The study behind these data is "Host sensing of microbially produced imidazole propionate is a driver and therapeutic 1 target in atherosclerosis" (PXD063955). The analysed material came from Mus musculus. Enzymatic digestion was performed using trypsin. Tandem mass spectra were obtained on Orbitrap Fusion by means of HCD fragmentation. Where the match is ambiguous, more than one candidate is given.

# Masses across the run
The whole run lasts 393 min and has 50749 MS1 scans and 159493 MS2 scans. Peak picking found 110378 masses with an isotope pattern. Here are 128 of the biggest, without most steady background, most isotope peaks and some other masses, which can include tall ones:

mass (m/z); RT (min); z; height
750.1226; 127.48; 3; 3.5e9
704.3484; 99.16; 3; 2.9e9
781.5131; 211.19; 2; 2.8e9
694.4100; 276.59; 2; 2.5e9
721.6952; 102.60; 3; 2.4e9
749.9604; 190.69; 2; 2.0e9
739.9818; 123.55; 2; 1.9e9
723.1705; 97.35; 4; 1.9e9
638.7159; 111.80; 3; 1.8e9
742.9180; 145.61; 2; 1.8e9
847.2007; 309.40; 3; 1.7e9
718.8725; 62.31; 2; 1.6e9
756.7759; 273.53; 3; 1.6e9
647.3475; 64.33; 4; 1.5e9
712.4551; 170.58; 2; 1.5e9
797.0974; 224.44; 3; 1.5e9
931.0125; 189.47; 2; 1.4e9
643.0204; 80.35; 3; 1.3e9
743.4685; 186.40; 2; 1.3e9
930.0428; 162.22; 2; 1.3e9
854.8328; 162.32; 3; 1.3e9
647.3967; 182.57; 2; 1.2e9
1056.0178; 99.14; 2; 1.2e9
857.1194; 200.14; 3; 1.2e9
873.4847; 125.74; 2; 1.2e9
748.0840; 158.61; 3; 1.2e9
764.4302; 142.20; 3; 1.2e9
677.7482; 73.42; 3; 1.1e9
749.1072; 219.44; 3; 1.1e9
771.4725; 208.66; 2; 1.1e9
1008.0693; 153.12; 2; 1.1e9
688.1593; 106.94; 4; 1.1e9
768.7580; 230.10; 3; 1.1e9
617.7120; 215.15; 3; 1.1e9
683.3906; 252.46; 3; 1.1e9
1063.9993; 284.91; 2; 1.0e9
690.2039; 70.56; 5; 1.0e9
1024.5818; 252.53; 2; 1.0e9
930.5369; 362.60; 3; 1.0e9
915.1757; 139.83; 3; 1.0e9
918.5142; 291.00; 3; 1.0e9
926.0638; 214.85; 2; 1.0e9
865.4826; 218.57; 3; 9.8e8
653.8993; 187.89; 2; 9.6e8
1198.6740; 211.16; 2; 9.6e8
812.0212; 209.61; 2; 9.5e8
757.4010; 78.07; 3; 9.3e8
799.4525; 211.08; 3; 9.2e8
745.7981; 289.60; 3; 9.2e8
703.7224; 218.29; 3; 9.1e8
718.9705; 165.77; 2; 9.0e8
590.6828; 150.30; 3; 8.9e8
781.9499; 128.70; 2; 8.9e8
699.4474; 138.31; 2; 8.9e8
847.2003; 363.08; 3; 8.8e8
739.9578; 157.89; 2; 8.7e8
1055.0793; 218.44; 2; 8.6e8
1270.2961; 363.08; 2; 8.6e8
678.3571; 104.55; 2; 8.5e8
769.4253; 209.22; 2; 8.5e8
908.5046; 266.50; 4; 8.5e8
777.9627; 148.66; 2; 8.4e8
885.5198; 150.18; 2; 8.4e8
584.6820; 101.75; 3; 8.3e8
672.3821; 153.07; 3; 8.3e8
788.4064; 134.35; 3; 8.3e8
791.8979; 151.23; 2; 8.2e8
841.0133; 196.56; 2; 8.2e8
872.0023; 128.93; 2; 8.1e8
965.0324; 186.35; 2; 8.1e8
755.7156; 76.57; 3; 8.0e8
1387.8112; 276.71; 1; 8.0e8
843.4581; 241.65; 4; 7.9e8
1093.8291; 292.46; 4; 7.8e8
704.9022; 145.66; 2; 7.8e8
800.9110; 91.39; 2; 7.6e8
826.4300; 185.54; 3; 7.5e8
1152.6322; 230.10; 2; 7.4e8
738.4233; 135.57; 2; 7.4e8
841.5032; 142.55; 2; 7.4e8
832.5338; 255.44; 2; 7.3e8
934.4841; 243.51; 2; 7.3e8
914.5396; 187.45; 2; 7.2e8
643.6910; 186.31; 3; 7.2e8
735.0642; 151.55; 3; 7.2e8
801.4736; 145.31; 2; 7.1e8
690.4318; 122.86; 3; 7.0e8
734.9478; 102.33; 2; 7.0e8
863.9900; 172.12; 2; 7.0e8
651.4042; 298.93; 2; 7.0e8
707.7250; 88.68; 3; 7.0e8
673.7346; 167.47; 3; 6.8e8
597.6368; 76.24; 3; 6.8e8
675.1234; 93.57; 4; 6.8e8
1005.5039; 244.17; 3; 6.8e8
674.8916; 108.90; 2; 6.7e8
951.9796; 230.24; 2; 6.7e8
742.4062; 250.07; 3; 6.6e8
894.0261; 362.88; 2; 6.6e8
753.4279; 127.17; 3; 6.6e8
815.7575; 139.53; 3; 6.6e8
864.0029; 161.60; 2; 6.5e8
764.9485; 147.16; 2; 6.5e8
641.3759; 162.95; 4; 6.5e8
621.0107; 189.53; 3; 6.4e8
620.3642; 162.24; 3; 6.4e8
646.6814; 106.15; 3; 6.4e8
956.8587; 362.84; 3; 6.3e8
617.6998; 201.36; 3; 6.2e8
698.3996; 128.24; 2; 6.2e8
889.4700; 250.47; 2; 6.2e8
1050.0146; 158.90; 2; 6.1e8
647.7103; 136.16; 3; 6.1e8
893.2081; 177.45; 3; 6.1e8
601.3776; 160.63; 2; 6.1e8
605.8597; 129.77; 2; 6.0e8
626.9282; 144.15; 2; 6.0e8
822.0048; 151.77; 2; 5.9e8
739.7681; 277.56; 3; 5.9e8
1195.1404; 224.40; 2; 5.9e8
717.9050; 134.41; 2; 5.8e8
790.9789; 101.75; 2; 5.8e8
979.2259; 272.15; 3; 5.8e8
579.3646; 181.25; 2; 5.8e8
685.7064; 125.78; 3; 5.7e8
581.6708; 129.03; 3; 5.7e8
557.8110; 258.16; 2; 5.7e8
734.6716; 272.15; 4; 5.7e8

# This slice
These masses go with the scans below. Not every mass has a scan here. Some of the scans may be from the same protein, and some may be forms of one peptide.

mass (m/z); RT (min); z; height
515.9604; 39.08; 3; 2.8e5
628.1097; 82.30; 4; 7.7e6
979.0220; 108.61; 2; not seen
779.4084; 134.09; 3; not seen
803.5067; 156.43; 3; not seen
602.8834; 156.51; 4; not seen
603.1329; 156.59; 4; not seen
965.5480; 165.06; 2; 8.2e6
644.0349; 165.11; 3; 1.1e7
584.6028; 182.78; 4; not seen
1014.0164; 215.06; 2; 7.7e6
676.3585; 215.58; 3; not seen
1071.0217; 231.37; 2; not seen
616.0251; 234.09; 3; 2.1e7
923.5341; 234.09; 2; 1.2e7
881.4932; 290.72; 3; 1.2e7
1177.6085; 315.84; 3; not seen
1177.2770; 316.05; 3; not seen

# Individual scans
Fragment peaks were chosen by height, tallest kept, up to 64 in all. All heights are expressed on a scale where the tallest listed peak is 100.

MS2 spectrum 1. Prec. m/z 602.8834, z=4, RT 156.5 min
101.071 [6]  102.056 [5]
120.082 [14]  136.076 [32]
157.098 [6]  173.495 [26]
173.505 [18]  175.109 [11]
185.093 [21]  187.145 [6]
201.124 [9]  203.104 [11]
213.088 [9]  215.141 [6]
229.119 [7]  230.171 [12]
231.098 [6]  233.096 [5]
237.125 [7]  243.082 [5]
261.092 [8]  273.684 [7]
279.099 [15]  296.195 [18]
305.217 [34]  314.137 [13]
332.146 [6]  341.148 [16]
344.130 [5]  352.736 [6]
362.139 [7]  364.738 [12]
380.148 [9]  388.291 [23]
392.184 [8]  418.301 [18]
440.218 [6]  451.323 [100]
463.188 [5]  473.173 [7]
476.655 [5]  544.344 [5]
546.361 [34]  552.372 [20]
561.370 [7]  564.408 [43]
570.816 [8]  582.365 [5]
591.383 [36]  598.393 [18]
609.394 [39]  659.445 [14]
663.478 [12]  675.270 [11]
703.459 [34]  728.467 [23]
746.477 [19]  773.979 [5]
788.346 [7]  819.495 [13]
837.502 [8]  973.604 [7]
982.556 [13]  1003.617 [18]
Fragment ions: 101.07 -> Q immonium, 305.22 -> cleaved tag, 341.15 -> int(PDQ), 418.30 -> b_1, 440.22 -> int(PDQV), 451.32 -> y_1, 546.36 -> b_2, 564.41 -> y_2, 659.45 -> b_3, 663.48 -> y_3, 703.46 -> b_7++, 728.47 -> b_4-H2O, 746.48 -> b_4, 773.98 -> y_8-NH3++, 973.60 -> b_6, 1003.62 -> y_6
ID: [TMTpro]-LQLSVQK[TMTpro]PDQVIK[TMTpro] [99%]
From: Mediator of RNA polymerase II transcription subunit 28 (Med28, Q920D3)

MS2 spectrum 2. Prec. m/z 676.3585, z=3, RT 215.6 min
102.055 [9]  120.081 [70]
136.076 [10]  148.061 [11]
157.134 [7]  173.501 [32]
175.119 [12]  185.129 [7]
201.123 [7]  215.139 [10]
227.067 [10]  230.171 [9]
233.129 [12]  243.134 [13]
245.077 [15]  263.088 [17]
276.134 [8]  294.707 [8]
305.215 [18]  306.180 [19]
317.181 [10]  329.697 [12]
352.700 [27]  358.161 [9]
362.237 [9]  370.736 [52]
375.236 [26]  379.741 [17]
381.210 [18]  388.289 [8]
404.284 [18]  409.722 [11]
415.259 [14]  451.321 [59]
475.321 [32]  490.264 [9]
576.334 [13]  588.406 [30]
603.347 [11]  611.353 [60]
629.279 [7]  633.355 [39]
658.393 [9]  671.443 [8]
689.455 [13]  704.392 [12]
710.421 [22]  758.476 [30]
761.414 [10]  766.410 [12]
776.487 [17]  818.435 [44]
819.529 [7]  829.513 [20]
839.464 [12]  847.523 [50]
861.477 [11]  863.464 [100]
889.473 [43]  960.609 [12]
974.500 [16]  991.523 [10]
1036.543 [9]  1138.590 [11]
Fragment ions: 120.08 -> F immonium, 136.08 -> Y immonium, 175.12 -> y_1, 276.13 -> int(GAF), 305.22 -> cleaved tag, 375.24 -> y_3, 404.28 -> b_1, 490.26 -> y_4, 576.33 -> b_3, 603.35 -> y_5, 633.36 -> b_4, 704.39 -> b_5, 761.41 -> b_6, 766.41 -> y_6, 818.44 -> b_7, 861.48 -> a_8, 863.46 -> y_7, 889.47 -> b_8, 974.50 -> y_8-NH3, 991.52 -> y_8, 1036.54 -> b_9, 1138.59 -> y_9
ID: [TMTpro]-VGDGAGGAFQPYLDSLR [99%]
From: Signal recognition particle receptor subunit beta (Srprb, P47758)
Likely also present: [TMTpro]-GILTSALEDE, 2+, precursor 676.37. Ions: 148.06 -> y_1, 263.09 -> y_2, 475.32 -> b_2, 588.41 -> b_3, 689.46 -> b_4, 776.49 -> b_5, 847.52 -> b_6, 960.61 -> b_7

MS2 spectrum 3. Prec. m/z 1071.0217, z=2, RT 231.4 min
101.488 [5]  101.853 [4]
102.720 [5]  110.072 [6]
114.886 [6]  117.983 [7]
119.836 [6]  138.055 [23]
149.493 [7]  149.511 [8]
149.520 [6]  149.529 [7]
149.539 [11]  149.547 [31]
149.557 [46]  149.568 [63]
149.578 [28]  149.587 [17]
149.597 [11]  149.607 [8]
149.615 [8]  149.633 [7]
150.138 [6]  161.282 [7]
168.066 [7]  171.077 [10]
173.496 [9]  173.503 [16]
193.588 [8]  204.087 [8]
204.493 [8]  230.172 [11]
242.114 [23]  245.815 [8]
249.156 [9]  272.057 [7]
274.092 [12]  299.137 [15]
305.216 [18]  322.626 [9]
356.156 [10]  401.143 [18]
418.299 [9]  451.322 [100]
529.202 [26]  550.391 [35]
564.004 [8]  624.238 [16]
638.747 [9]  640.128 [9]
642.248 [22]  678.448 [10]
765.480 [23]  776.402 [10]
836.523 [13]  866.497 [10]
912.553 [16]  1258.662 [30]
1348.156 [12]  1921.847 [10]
Fragment ions: 171.08 -> b_2, 242.11 -> b_3, 299.14 -> b_4, 305.22 -> cleaved tag, 356.16 -> b_5, 451.32 -> y_1, 550.39 -> y_2, 624.24 -> b_8-H2O, 642.25 -> b_8, 678.45 -> y_3, 765.48 -> y_4, 912.55 -> y_5, 1258.66 -> y_7
ID: [Acetyl]-AGAGGGNDIQWC[Carbamidomethyl]FSQVK[TMTpro] [99%]
From: Serine/threonine-protein phosphatase 2A 55 kDa regulatory subunit B alpha isoform (Ppp2r2a, Q6P1F6)

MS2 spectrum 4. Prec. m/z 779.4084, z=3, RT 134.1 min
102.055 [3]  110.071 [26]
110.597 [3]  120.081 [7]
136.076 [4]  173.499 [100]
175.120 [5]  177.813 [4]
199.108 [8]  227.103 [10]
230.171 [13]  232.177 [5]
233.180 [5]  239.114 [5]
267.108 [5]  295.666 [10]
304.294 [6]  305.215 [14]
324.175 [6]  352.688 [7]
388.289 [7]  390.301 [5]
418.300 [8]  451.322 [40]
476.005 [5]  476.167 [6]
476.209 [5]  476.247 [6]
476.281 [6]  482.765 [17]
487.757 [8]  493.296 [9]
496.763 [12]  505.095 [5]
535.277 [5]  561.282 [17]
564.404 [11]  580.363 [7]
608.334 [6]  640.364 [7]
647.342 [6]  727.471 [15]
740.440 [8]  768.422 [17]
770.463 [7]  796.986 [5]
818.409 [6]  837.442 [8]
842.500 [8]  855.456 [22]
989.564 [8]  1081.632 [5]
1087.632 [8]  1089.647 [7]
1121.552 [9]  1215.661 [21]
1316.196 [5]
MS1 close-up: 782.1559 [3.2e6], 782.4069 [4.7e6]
Fragment ions: 102.06 -> E immonium, 110.07 -> H immonium, 120.08 -> F immonium, 136.08 -> Y immonium, 199.11 -> int(EP-CO), 227.10 -> int(EP), 239.11 -> int(HE-CO), 267.11 -> int(HE), 305.22 -> cleaved tag, 451.32 -> y_1, 487.76 -> b_6-H2O++, 493.30 -> b_2, 496.76 -> b_6++, 561.28 -> b_7++, 564.40 -> y_2, 608.33 -> y_7++, 640.36 -> b_3, 727.47 -> y_3, 768.42 -> b_4, 837.44 -> b_5-H2O, 842.50 -> y_4, 855.46 -> b_5, 989.56 -> y_5, 1121.55 -> b_7, 1215.66 -> y_7
ID: [TMTpro]-STFQSHEPEFDYLK[TMTpro] [99%]
From: Serine/threonine-protein phosphatase 2A 55 kDa regulatory subunit B alpha isoform (Ppp2r2a, Q6P1F6) (or a close relative)

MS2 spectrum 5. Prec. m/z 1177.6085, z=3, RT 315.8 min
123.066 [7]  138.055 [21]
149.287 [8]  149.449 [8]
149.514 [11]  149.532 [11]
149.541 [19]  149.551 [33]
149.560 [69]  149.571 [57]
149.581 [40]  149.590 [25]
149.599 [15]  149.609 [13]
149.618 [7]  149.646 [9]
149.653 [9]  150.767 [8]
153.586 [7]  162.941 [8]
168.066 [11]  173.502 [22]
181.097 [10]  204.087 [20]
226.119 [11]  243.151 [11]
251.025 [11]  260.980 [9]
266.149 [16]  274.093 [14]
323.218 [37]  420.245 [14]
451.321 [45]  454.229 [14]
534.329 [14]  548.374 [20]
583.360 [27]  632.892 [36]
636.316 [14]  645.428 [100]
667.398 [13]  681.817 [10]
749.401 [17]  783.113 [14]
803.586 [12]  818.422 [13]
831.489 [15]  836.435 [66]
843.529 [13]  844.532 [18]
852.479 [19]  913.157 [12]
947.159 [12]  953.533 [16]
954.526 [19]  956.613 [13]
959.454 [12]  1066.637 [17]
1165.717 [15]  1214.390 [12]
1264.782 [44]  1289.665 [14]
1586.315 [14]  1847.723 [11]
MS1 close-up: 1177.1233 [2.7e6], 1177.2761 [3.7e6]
Fragment ions: 420.25 -> b_1, 451.32 -> y_1, 636.32 -> b_3, 667.40 -> y_3, 749.40 -> b_4, 818.42 -> b_5-H2O, 836.44 -> b_5, 852.48 -> y_5, 953.53 -> y_6, 1289.67 -> b_10
ID: [TMTpro]-DSELSPPTSAPSLVSFDDLAELTGQDTK[TMTpro] via the M+2 peak [90%]
From: TNFAIP3-interacting protein 1 (Tnip1, Q9WUU8)

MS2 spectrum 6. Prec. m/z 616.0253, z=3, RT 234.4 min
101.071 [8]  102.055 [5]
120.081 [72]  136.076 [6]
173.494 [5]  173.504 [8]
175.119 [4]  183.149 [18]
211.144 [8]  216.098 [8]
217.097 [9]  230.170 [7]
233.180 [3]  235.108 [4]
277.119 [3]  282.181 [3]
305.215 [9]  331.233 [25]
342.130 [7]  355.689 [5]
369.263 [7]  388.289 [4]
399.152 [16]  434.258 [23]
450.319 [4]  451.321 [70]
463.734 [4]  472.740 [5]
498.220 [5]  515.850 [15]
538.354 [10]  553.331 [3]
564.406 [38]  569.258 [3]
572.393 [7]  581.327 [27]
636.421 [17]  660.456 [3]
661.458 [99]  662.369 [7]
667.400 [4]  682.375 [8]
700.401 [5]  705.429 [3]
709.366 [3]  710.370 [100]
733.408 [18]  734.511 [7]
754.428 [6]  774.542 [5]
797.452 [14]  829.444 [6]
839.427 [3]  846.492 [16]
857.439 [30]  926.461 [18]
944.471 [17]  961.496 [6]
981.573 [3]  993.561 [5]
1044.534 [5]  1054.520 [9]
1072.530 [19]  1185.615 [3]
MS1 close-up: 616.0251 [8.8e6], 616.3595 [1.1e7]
Fragment ions: 101.07 -> Q immonium, 102.06 -> E immonium, 120.08 -> F immonium, 183.15 -> int(LP-CO), 211.14 -> int(LP), 216.10 -> int(SQ), 217.10 -> int(FS-H2O), 235.11 -> int(FS), 277.12 -> int(FE), 305.22 -> cleaved tag, 331.23 -> y_3++, 434.26 -> b_1, 451.32 -> y_1, 553.33 -> a_2, 564.41 -> y_2, 581.33 -> b_2, 661.46 -> y_3, 682.38 -> a_3, 710.37 -> b_3, 774.54 -> y_4, 829.44 -> a_4, 839.43 -> b_4-H2O, 857.44 -> b_4, 926.46 -> b_5-H2O, 944.47 -> b_5, 1044.53 -> a_6, 1054.52 -> b_6-H2O, 1072.53 -> b_6, 1185.62 -> b_7
ID: [TMTpro]-EFEFSQLPLK[TMTpro] [99%]
From: Signal recognition particle receptor subunit beta (Srprb, P47758)

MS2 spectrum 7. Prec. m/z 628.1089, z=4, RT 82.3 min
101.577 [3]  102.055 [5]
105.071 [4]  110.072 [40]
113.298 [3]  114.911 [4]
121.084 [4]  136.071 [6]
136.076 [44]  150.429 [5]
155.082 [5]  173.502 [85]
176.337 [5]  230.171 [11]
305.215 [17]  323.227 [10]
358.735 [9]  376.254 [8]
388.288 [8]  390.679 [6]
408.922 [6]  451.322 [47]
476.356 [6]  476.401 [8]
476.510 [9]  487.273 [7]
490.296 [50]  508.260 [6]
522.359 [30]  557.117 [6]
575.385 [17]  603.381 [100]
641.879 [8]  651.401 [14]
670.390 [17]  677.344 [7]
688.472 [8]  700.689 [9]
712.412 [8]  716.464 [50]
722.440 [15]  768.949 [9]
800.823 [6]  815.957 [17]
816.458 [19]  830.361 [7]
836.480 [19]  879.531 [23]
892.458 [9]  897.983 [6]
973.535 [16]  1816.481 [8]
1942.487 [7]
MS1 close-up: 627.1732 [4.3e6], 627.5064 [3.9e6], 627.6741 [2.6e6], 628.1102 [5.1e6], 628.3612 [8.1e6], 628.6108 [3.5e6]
Fragment ions: 102.06 -> E immonium, 110.07 -> H immonium, 136.08 -> Y immonium, 155.08 -> int(PG), 305.22 -> cleaved tag, 376.25 -> b_1, 451.32 -> y_1, 487.27 -> y_6++, 490.30 -> b_2, 522.36 -> y_2, 575.39 -> a_3, 603.38 -> b_3, 641.88 -> y_9++, 651.40 -> y_3, 670.39 -> y_10++, 688.47 -> a_4, 712.41 -> b_11++, 716.46 -> b_4, 722.44 -> y_4, 768.95 -> b_12++, 815.96 -> y_13++, 816.46 -> y_13++ M+1, 836.48 -> y_5, 879.53 -> b_5, 973.54 -> y_6
ID: [TMTpro]-ANIIYPGHGPVIHNAEAK[TMTpro] [99%]
From: Endoribonuclease LACTB2 (Lactb2, Q99KR3)

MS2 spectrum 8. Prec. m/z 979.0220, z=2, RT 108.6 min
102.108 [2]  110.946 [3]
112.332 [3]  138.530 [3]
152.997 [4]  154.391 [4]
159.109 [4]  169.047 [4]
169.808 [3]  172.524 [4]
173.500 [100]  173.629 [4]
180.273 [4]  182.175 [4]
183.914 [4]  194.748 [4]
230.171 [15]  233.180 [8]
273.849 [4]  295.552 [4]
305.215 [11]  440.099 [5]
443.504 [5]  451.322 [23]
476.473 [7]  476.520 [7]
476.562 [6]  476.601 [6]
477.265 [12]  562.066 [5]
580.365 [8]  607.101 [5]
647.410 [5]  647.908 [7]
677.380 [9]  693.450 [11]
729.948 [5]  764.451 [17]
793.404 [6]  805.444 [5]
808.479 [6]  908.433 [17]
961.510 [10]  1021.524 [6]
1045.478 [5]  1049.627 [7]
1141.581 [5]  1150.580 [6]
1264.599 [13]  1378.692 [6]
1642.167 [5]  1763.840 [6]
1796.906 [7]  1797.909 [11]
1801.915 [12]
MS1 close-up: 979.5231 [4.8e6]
Fragment ions: 305.22 -> cleaved tag, 451.32 -> y_1, 477.27 -> b_2, 580.37 -> y_2, 693.45 -> y_3, 793.40 -> b_6, 808.48 -> y_4, 908.43 -> b_7, 1021.52 -> b_8, 1049.63 -> y_6, 1264.60 -> b_10
ID: [TMTpro]-GDTGSADIQDLEK[TMTpro] [99%]
From: Signal recognition particle receptor subunit beta (Srprb, P47758)

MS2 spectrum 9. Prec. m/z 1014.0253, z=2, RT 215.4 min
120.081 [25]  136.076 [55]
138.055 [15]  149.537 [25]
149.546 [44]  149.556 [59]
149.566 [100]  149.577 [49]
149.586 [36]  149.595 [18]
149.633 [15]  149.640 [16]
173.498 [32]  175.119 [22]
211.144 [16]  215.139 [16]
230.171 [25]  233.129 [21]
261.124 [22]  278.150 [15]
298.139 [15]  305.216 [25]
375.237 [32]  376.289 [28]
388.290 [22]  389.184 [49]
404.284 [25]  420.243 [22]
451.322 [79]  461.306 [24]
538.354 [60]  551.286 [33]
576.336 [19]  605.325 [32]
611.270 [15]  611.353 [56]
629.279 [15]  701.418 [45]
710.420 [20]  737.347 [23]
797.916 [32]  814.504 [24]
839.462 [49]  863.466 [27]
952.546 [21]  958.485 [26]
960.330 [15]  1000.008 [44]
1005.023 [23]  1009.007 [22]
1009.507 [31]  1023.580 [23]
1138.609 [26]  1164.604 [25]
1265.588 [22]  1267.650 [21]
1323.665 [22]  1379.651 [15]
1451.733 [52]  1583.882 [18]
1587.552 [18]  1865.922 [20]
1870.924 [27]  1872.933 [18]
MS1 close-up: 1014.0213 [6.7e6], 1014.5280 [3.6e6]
The same neutral mass as scan 2, in a different charge state and at about the same time. Recurring here: scan 2's b_1, b_3, y_1, y_3 and y_7.
Fragment ions: 120.08 -> F immonium, 136.08 -> Y immonium, 175.12 -> y_1, 305.22 -> cleaved tag, 375.24 -> y_3, 376.29 -> a_1, 389.18 -> int(QPY), 404.28 -> b_1, 461.31 -> b_2, 576.34 -> b_3, 605.33 -> y_10++, 863.47 -> y_7, 1005.02 -> parent-H2O++, 1164.60 -> b_10, 1323.67 -> y_12, 1451.73 -> y_14
ID: [TMTpro]-VGDGAGGAFQPYLDSLR [99%]
From: Signal recognition particle receptor subunit beta (Srprb, P47758)

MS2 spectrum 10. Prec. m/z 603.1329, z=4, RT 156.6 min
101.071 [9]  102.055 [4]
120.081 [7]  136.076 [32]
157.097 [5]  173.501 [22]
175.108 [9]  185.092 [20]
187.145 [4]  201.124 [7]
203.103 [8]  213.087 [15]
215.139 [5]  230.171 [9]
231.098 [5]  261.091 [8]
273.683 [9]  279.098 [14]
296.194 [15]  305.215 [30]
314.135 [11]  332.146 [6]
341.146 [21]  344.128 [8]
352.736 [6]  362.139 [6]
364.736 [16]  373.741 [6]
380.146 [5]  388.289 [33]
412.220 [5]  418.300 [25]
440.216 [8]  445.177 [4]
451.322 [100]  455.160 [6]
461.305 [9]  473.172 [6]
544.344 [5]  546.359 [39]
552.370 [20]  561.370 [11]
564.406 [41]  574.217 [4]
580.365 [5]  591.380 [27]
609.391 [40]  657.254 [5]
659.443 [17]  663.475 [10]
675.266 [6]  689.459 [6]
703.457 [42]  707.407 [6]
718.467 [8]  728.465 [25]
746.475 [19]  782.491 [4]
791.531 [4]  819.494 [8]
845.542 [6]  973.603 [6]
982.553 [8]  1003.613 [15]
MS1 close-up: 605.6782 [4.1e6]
Fragment ions: 101.07 -> Q immonium, 305.22 -> cleaved tag, 341.15 -> int(PDQ), 418.30 -> b_1, 440.22 -> int(PDQV), 451.32 -> y_1, 546.36 -> b_2, 564.41 -> y_2, 659.44 -> b_3, 663.48 -> y_3, 703.46 -> b_7++, 718.47 -> y_7++, 728.47 -> b_4-H2O, 746.48 -> b_4, 782.49 -> y_8++, 791.53 -> y_4, 845.54 -> b_5, 973.60 -> b_6, 1003.61 -> y_6
ID: [TMTpro]-LQLSVQK[TMTpro]PDQVIK[TMTpro] via the M+1 peak [99%]
From: Mediator of RNA polymerase II transcription subunit 28 (Med28, Q920D3)

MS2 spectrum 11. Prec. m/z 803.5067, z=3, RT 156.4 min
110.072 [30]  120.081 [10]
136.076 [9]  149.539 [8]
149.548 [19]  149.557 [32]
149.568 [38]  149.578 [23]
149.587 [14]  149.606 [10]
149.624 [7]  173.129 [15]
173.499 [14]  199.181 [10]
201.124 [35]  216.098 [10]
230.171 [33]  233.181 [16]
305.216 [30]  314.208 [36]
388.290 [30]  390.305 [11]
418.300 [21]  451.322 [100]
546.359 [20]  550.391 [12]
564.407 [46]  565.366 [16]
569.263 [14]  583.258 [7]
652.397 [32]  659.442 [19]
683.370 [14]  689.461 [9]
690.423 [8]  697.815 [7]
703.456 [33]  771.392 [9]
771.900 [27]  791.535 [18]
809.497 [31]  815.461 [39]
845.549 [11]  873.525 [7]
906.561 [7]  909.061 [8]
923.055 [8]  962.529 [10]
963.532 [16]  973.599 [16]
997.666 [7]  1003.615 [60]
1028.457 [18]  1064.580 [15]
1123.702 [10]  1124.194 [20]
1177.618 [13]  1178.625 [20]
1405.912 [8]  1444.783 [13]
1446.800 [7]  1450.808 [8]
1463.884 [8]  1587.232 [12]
The same neutral mass as scan 1, in a different charge state and at about the same time. The peaks in common include that scan's b_1, b_2, b_3, b_6, b_7++, y_1, y_2 and y_6.
Fragment ions: 305.22 -> cleaved tag, 390.31 -> a_1, 418.30 -> b_1, 451.32 -> y_1, 546.36 -> b_2, 564.41 -> y_2, 659.44 -> b_3, 703.46 -> b_7++, 791.54 -> y_4, 809.50 -> b_9++, 845.55 -> b_5, 873.53 -> b_10++, 906.56 -> y_5, 923.06 -> b_11++, 973.60 -> b_6, 1003.62 -> y_6, 1405.91 -> b_7
ID: [TMTpro]-LQLSVQK[TMTpro]PDQVIK[TMTpro] [99%]
From: Mediator of RNA polymerase II transcription subunit 28 (Med28, Q920D3)

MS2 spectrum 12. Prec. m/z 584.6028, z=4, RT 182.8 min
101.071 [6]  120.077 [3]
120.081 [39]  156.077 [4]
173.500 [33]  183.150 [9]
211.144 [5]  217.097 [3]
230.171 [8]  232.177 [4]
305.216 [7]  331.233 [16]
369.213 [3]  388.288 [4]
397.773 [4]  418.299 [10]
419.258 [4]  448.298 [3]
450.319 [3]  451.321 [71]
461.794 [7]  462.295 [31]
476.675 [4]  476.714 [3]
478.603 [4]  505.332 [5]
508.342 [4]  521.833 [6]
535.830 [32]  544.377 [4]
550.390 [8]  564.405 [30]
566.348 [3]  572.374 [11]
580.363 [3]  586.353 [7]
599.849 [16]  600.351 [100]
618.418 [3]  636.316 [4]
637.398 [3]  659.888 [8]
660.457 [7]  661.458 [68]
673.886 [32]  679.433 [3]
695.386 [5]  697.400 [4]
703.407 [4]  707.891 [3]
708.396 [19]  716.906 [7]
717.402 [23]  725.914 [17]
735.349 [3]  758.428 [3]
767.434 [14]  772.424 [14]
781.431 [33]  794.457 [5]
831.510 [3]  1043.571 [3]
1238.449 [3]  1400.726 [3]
Against scan 6, this peptide measures about 489.33 Da heavier. Recurring here: that scan's y_1, y_2, y_3 and y_3++.
Fragment ions: 101.07 -> Q immonium, 120.08 -> F immonium, 183.15 -> int(LP-CO), 211.14 -> int(LP), 305.22 -> cleaved tag, 331.23 -> y_3++, 397.77 -> b_2++, 451.32 -> y_1, 462.30 -> b_3++, 535.83 -> b_4++, 564.41 -> y_2, 600.35 -> b_5++, 661.46 -> y_3, 673.89 -> b_6++, 708.40 -> b_7-H2O++, 717.40 -> b_7++, 772.42 -> b_8-H2O++, 781.43 -> b_8++
ID: [TMTpro]-GK[TMTpro]EFEFSQLPLK[TMTpro] [99%]
From: Signal recognition particle receptor subunit beta (Srprb, P47758)

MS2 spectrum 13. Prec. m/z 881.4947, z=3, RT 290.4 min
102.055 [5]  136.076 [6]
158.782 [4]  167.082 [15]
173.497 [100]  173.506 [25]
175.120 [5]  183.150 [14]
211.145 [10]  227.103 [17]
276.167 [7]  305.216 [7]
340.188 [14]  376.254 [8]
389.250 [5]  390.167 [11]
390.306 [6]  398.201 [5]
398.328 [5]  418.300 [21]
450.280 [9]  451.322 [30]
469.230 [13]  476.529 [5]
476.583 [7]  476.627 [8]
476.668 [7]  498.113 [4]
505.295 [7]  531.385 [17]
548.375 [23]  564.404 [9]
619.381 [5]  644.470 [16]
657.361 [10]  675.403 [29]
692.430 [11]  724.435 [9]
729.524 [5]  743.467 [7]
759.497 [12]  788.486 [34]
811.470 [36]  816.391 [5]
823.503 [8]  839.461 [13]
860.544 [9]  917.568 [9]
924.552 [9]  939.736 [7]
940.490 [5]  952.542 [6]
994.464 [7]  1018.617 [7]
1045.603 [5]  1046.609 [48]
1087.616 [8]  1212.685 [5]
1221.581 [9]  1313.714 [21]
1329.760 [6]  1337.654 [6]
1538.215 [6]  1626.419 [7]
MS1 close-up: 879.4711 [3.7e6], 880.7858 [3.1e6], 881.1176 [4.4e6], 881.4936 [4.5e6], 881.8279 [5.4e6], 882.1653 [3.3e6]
Fragment ions: 102.06 -> E immonium, 136.08 -> Y immonium, 305.22 -> cleaved tag, 390.17 -> int(PEY), 390.31 -> a_1, 418.30 -> b_1, 451.32 -> y_1, 531.39 -> b_2, 564.40 -> y_2, 644.47 -> b_3, 657.36 -> y_8++, 724.44 -> y_3, 759.50 -> b_4, 811.47 -> y_4, 860.54 -> b_5, 917.57 -> b_6, 924.55 -> y_5, 1018.62 -> a_7, 1046.61 -> b_7, 1087.62 -> y_6, 1212.69 -> b_9-H2O, 1313.71 -> y_8, 1329.76 -> b_10
ID: [TMTpro]-ILIDTGEPSVPEYISC[Carbamidomethyl]LK[TMTpro] [99%]
From: Endoribonuclease LACTB2 (Lactb2, Q99KR3)

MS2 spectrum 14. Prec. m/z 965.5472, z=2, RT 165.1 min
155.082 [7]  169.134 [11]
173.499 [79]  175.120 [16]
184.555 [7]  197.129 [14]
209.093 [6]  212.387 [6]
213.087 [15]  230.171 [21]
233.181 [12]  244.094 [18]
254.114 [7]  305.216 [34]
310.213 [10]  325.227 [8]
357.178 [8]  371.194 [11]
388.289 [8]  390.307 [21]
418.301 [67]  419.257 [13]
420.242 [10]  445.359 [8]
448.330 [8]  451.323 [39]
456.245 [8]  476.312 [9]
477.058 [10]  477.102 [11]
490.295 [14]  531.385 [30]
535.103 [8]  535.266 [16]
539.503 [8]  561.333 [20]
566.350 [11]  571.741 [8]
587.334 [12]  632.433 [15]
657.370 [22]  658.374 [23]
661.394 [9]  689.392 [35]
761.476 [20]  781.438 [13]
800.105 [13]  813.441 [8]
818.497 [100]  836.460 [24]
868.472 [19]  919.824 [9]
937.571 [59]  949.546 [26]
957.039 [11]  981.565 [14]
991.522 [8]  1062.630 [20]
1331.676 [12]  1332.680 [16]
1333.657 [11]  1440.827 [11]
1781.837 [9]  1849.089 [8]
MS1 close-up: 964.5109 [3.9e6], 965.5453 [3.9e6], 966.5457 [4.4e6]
Fragment ions: 305.22 -> cleaved tag, 419.26 -> b_1, 451.32 -> y_1, 490.30 -> b_2, 561.33 -> b_3, 566.35 -> y_2, 661.39 -> a_4, 689.39 -> b_4, 781.44 -> y_4, 836.46 -> b_5, 868.47 -> y_5, 949.55 -> b_6, 957.04 -> parent-NH3++, 981.57 -> y_6, 1062.63 -> b_7
ID: [TMTpro]-NAAQFLLSTNDK[TMTpro] [99%]
From: Serine/threonine-protein phosphatase 2A 55 kDa regulatory subunit B alpha isoform (Ppp2r2a, Q6P1F6)

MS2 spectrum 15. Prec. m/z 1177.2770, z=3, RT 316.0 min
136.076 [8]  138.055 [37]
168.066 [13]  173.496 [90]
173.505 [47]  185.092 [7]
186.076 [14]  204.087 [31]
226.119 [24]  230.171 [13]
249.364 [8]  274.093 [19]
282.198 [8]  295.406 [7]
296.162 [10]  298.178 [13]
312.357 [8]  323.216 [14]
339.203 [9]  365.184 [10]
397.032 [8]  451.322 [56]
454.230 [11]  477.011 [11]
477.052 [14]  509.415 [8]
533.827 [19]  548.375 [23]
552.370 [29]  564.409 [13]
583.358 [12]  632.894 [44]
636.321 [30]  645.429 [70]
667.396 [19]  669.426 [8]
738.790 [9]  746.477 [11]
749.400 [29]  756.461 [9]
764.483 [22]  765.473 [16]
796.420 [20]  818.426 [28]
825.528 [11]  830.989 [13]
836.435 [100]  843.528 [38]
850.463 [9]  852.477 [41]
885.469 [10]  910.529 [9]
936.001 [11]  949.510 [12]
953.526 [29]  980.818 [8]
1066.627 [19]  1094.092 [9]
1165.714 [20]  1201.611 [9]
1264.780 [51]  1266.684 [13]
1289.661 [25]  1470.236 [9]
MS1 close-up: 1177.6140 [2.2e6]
Fragment ions: 296.16 -> int(PPT), 298.18 -> int(LSP), 451.32 -> y_1, 454.23 -> int(PPTSA), 552.37 -> y_2, 636.32 -> b_3, 667.40 -> y_3, 749.40 -> b_4, 796.42 -> y_12-H2O++, 818.43 -> b_5-H2O, 836.44 -> b_5, 852.48 -> y_5, 953.53 -> y_6, 1266.68 -> y_9, 1289.66 -> b_10
ID: [TMTpro]-DSELSPPTSAPSLVSFDDLAELTGQDTK[TMTpro] via the M+1 peak [90%]
From: TNFAIP3-interacting protein 1 (Tnip1, Q9WUU8)

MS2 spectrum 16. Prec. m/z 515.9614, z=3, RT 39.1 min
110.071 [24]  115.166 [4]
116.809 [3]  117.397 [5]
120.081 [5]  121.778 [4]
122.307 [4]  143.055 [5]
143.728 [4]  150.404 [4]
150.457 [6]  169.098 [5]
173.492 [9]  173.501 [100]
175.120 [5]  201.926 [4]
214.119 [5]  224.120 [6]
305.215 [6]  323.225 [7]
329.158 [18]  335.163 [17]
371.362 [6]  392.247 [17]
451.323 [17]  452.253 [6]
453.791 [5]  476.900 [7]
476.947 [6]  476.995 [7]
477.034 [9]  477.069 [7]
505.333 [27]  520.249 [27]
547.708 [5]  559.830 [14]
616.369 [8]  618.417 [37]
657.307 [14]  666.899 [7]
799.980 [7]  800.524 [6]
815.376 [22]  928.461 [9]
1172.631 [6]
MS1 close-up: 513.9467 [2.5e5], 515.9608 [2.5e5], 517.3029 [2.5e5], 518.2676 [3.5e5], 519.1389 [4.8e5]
Fragment ions: 110.07 -> H immonium, 175.12 -> y_1, 305.22 -> cleaved tag, 329.16 -> y_6++, 392.25 -> b_1, 505.33 -> b_2, 520.25 -> y_5, 618.42 -> b_3, 657.31 -> y_6, 800.52 -> b_5-H2O, 815.38 -> y_8, 928.46 -> y_9
ID: [TMTpro]-SILISAHGNSSR [99%]
From: Bisphosphoglycerate mutase (Bpgm, P15327)

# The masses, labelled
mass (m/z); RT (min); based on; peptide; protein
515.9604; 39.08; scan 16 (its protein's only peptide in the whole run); [TMTpro]-SILISAHGNSSR; Bpgm (rests on one peptide)
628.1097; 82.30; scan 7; [TMTpro]-ANIIYPGHGPVIHNAEAK[TMTpro]; Lactb2
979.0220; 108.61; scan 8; [TMTpro]-GDTGSADIQDLEK[TMTpro]; Srprb
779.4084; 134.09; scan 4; [TMTpro]-STFQSHEPEFDYLK[TMTpro]; Ppp2r2a (or a close relative)
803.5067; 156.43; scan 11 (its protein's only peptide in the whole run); [TMTpro]-LQLSVQK[TMTpro]PDQVIK[TMTpro]; Med28 (rests on one peptide)
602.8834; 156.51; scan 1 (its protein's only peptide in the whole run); [TMTpro]-LQLSVQK[TMTpro]PDQVIK[TMTpro]; Med28 (rests on one peptide)
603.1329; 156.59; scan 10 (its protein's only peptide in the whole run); [TMTpro]-LQLSVQK[TMTpro]PDQVIK[TMTpro] via the M+1 peak; Med28 (rests on one peptide)
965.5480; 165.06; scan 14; [TMTpro]-NAAQFLLSTNDK[TMTpro]; Ppp2r2a
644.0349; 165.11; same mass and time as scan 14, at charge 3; [TMTpro]-NAAQFLLSTNDK[TMTpro]; Ppp2r2a
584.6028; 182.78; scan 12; [TMTpro]-GK[TMTpro]EFEFSQLPLK[TMTpro]; Srprb
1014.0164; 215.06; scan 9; [TMTpro]-VGDGAGGAFQPYLDSLR; Srprb
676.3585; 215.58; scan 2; [TMTpro]-VGDGAGGAFQPYLDSLR; Srprb
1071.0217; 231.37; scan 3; [Acetyl]-AGAGGGNDIQWC[Carbamidomethyl]FSQVK[TMTpro]; Ppp2r2a
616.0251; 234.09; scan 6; [TMTpro]-EFEFSQLPLK[TMTpro]; Srprb
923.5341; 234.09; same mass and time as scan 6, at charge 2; [TMTpro]-EFEFSQLPLK[TMTpro]; Srprb
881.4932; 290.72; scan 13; [TMTpro]-ILIDTGEPSVPEYISC[Carbamidomethyl]LK[TMTpro]; Lactb2
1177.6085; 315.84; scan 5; [TMTpro]-DSELSPPTSAPSLVSFDDLAELTGQDTK[TMTpro] via the M+2 peak; Tnip1
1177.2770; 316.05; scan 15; [TMTpro]-DSELSPPTSAPSLVSFDDLAELTGQDTK[TMTpro] via the M+1 peak; Tnip1

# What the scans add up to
- Scans 2, 6, 8, 9 and 12: 4 peptides of Signal recognition particle receptor subunit beta (Srprb, P47758). These scans cover residues 9-25, 227-238 and 251-263 of its 269 residues.
- Scans 3, 4 and 14: 3 peptides of Serine/threonine-protein phosphatase 2A 55 kDa regulatory subunit B alpha isoform (Ppp2r2a, Q6P1F6). These scans cover residues 2-18, 75-88 and 106-117 of its 447 residues. 1 of the peptides could also come from a close relative.
- Scans 7 and 13: 2 peptides of Endoribonuclease LACTB2 (Lactb2, Q99KR3). These scans cover residues 43-60 and 192-209 of its 288 residues.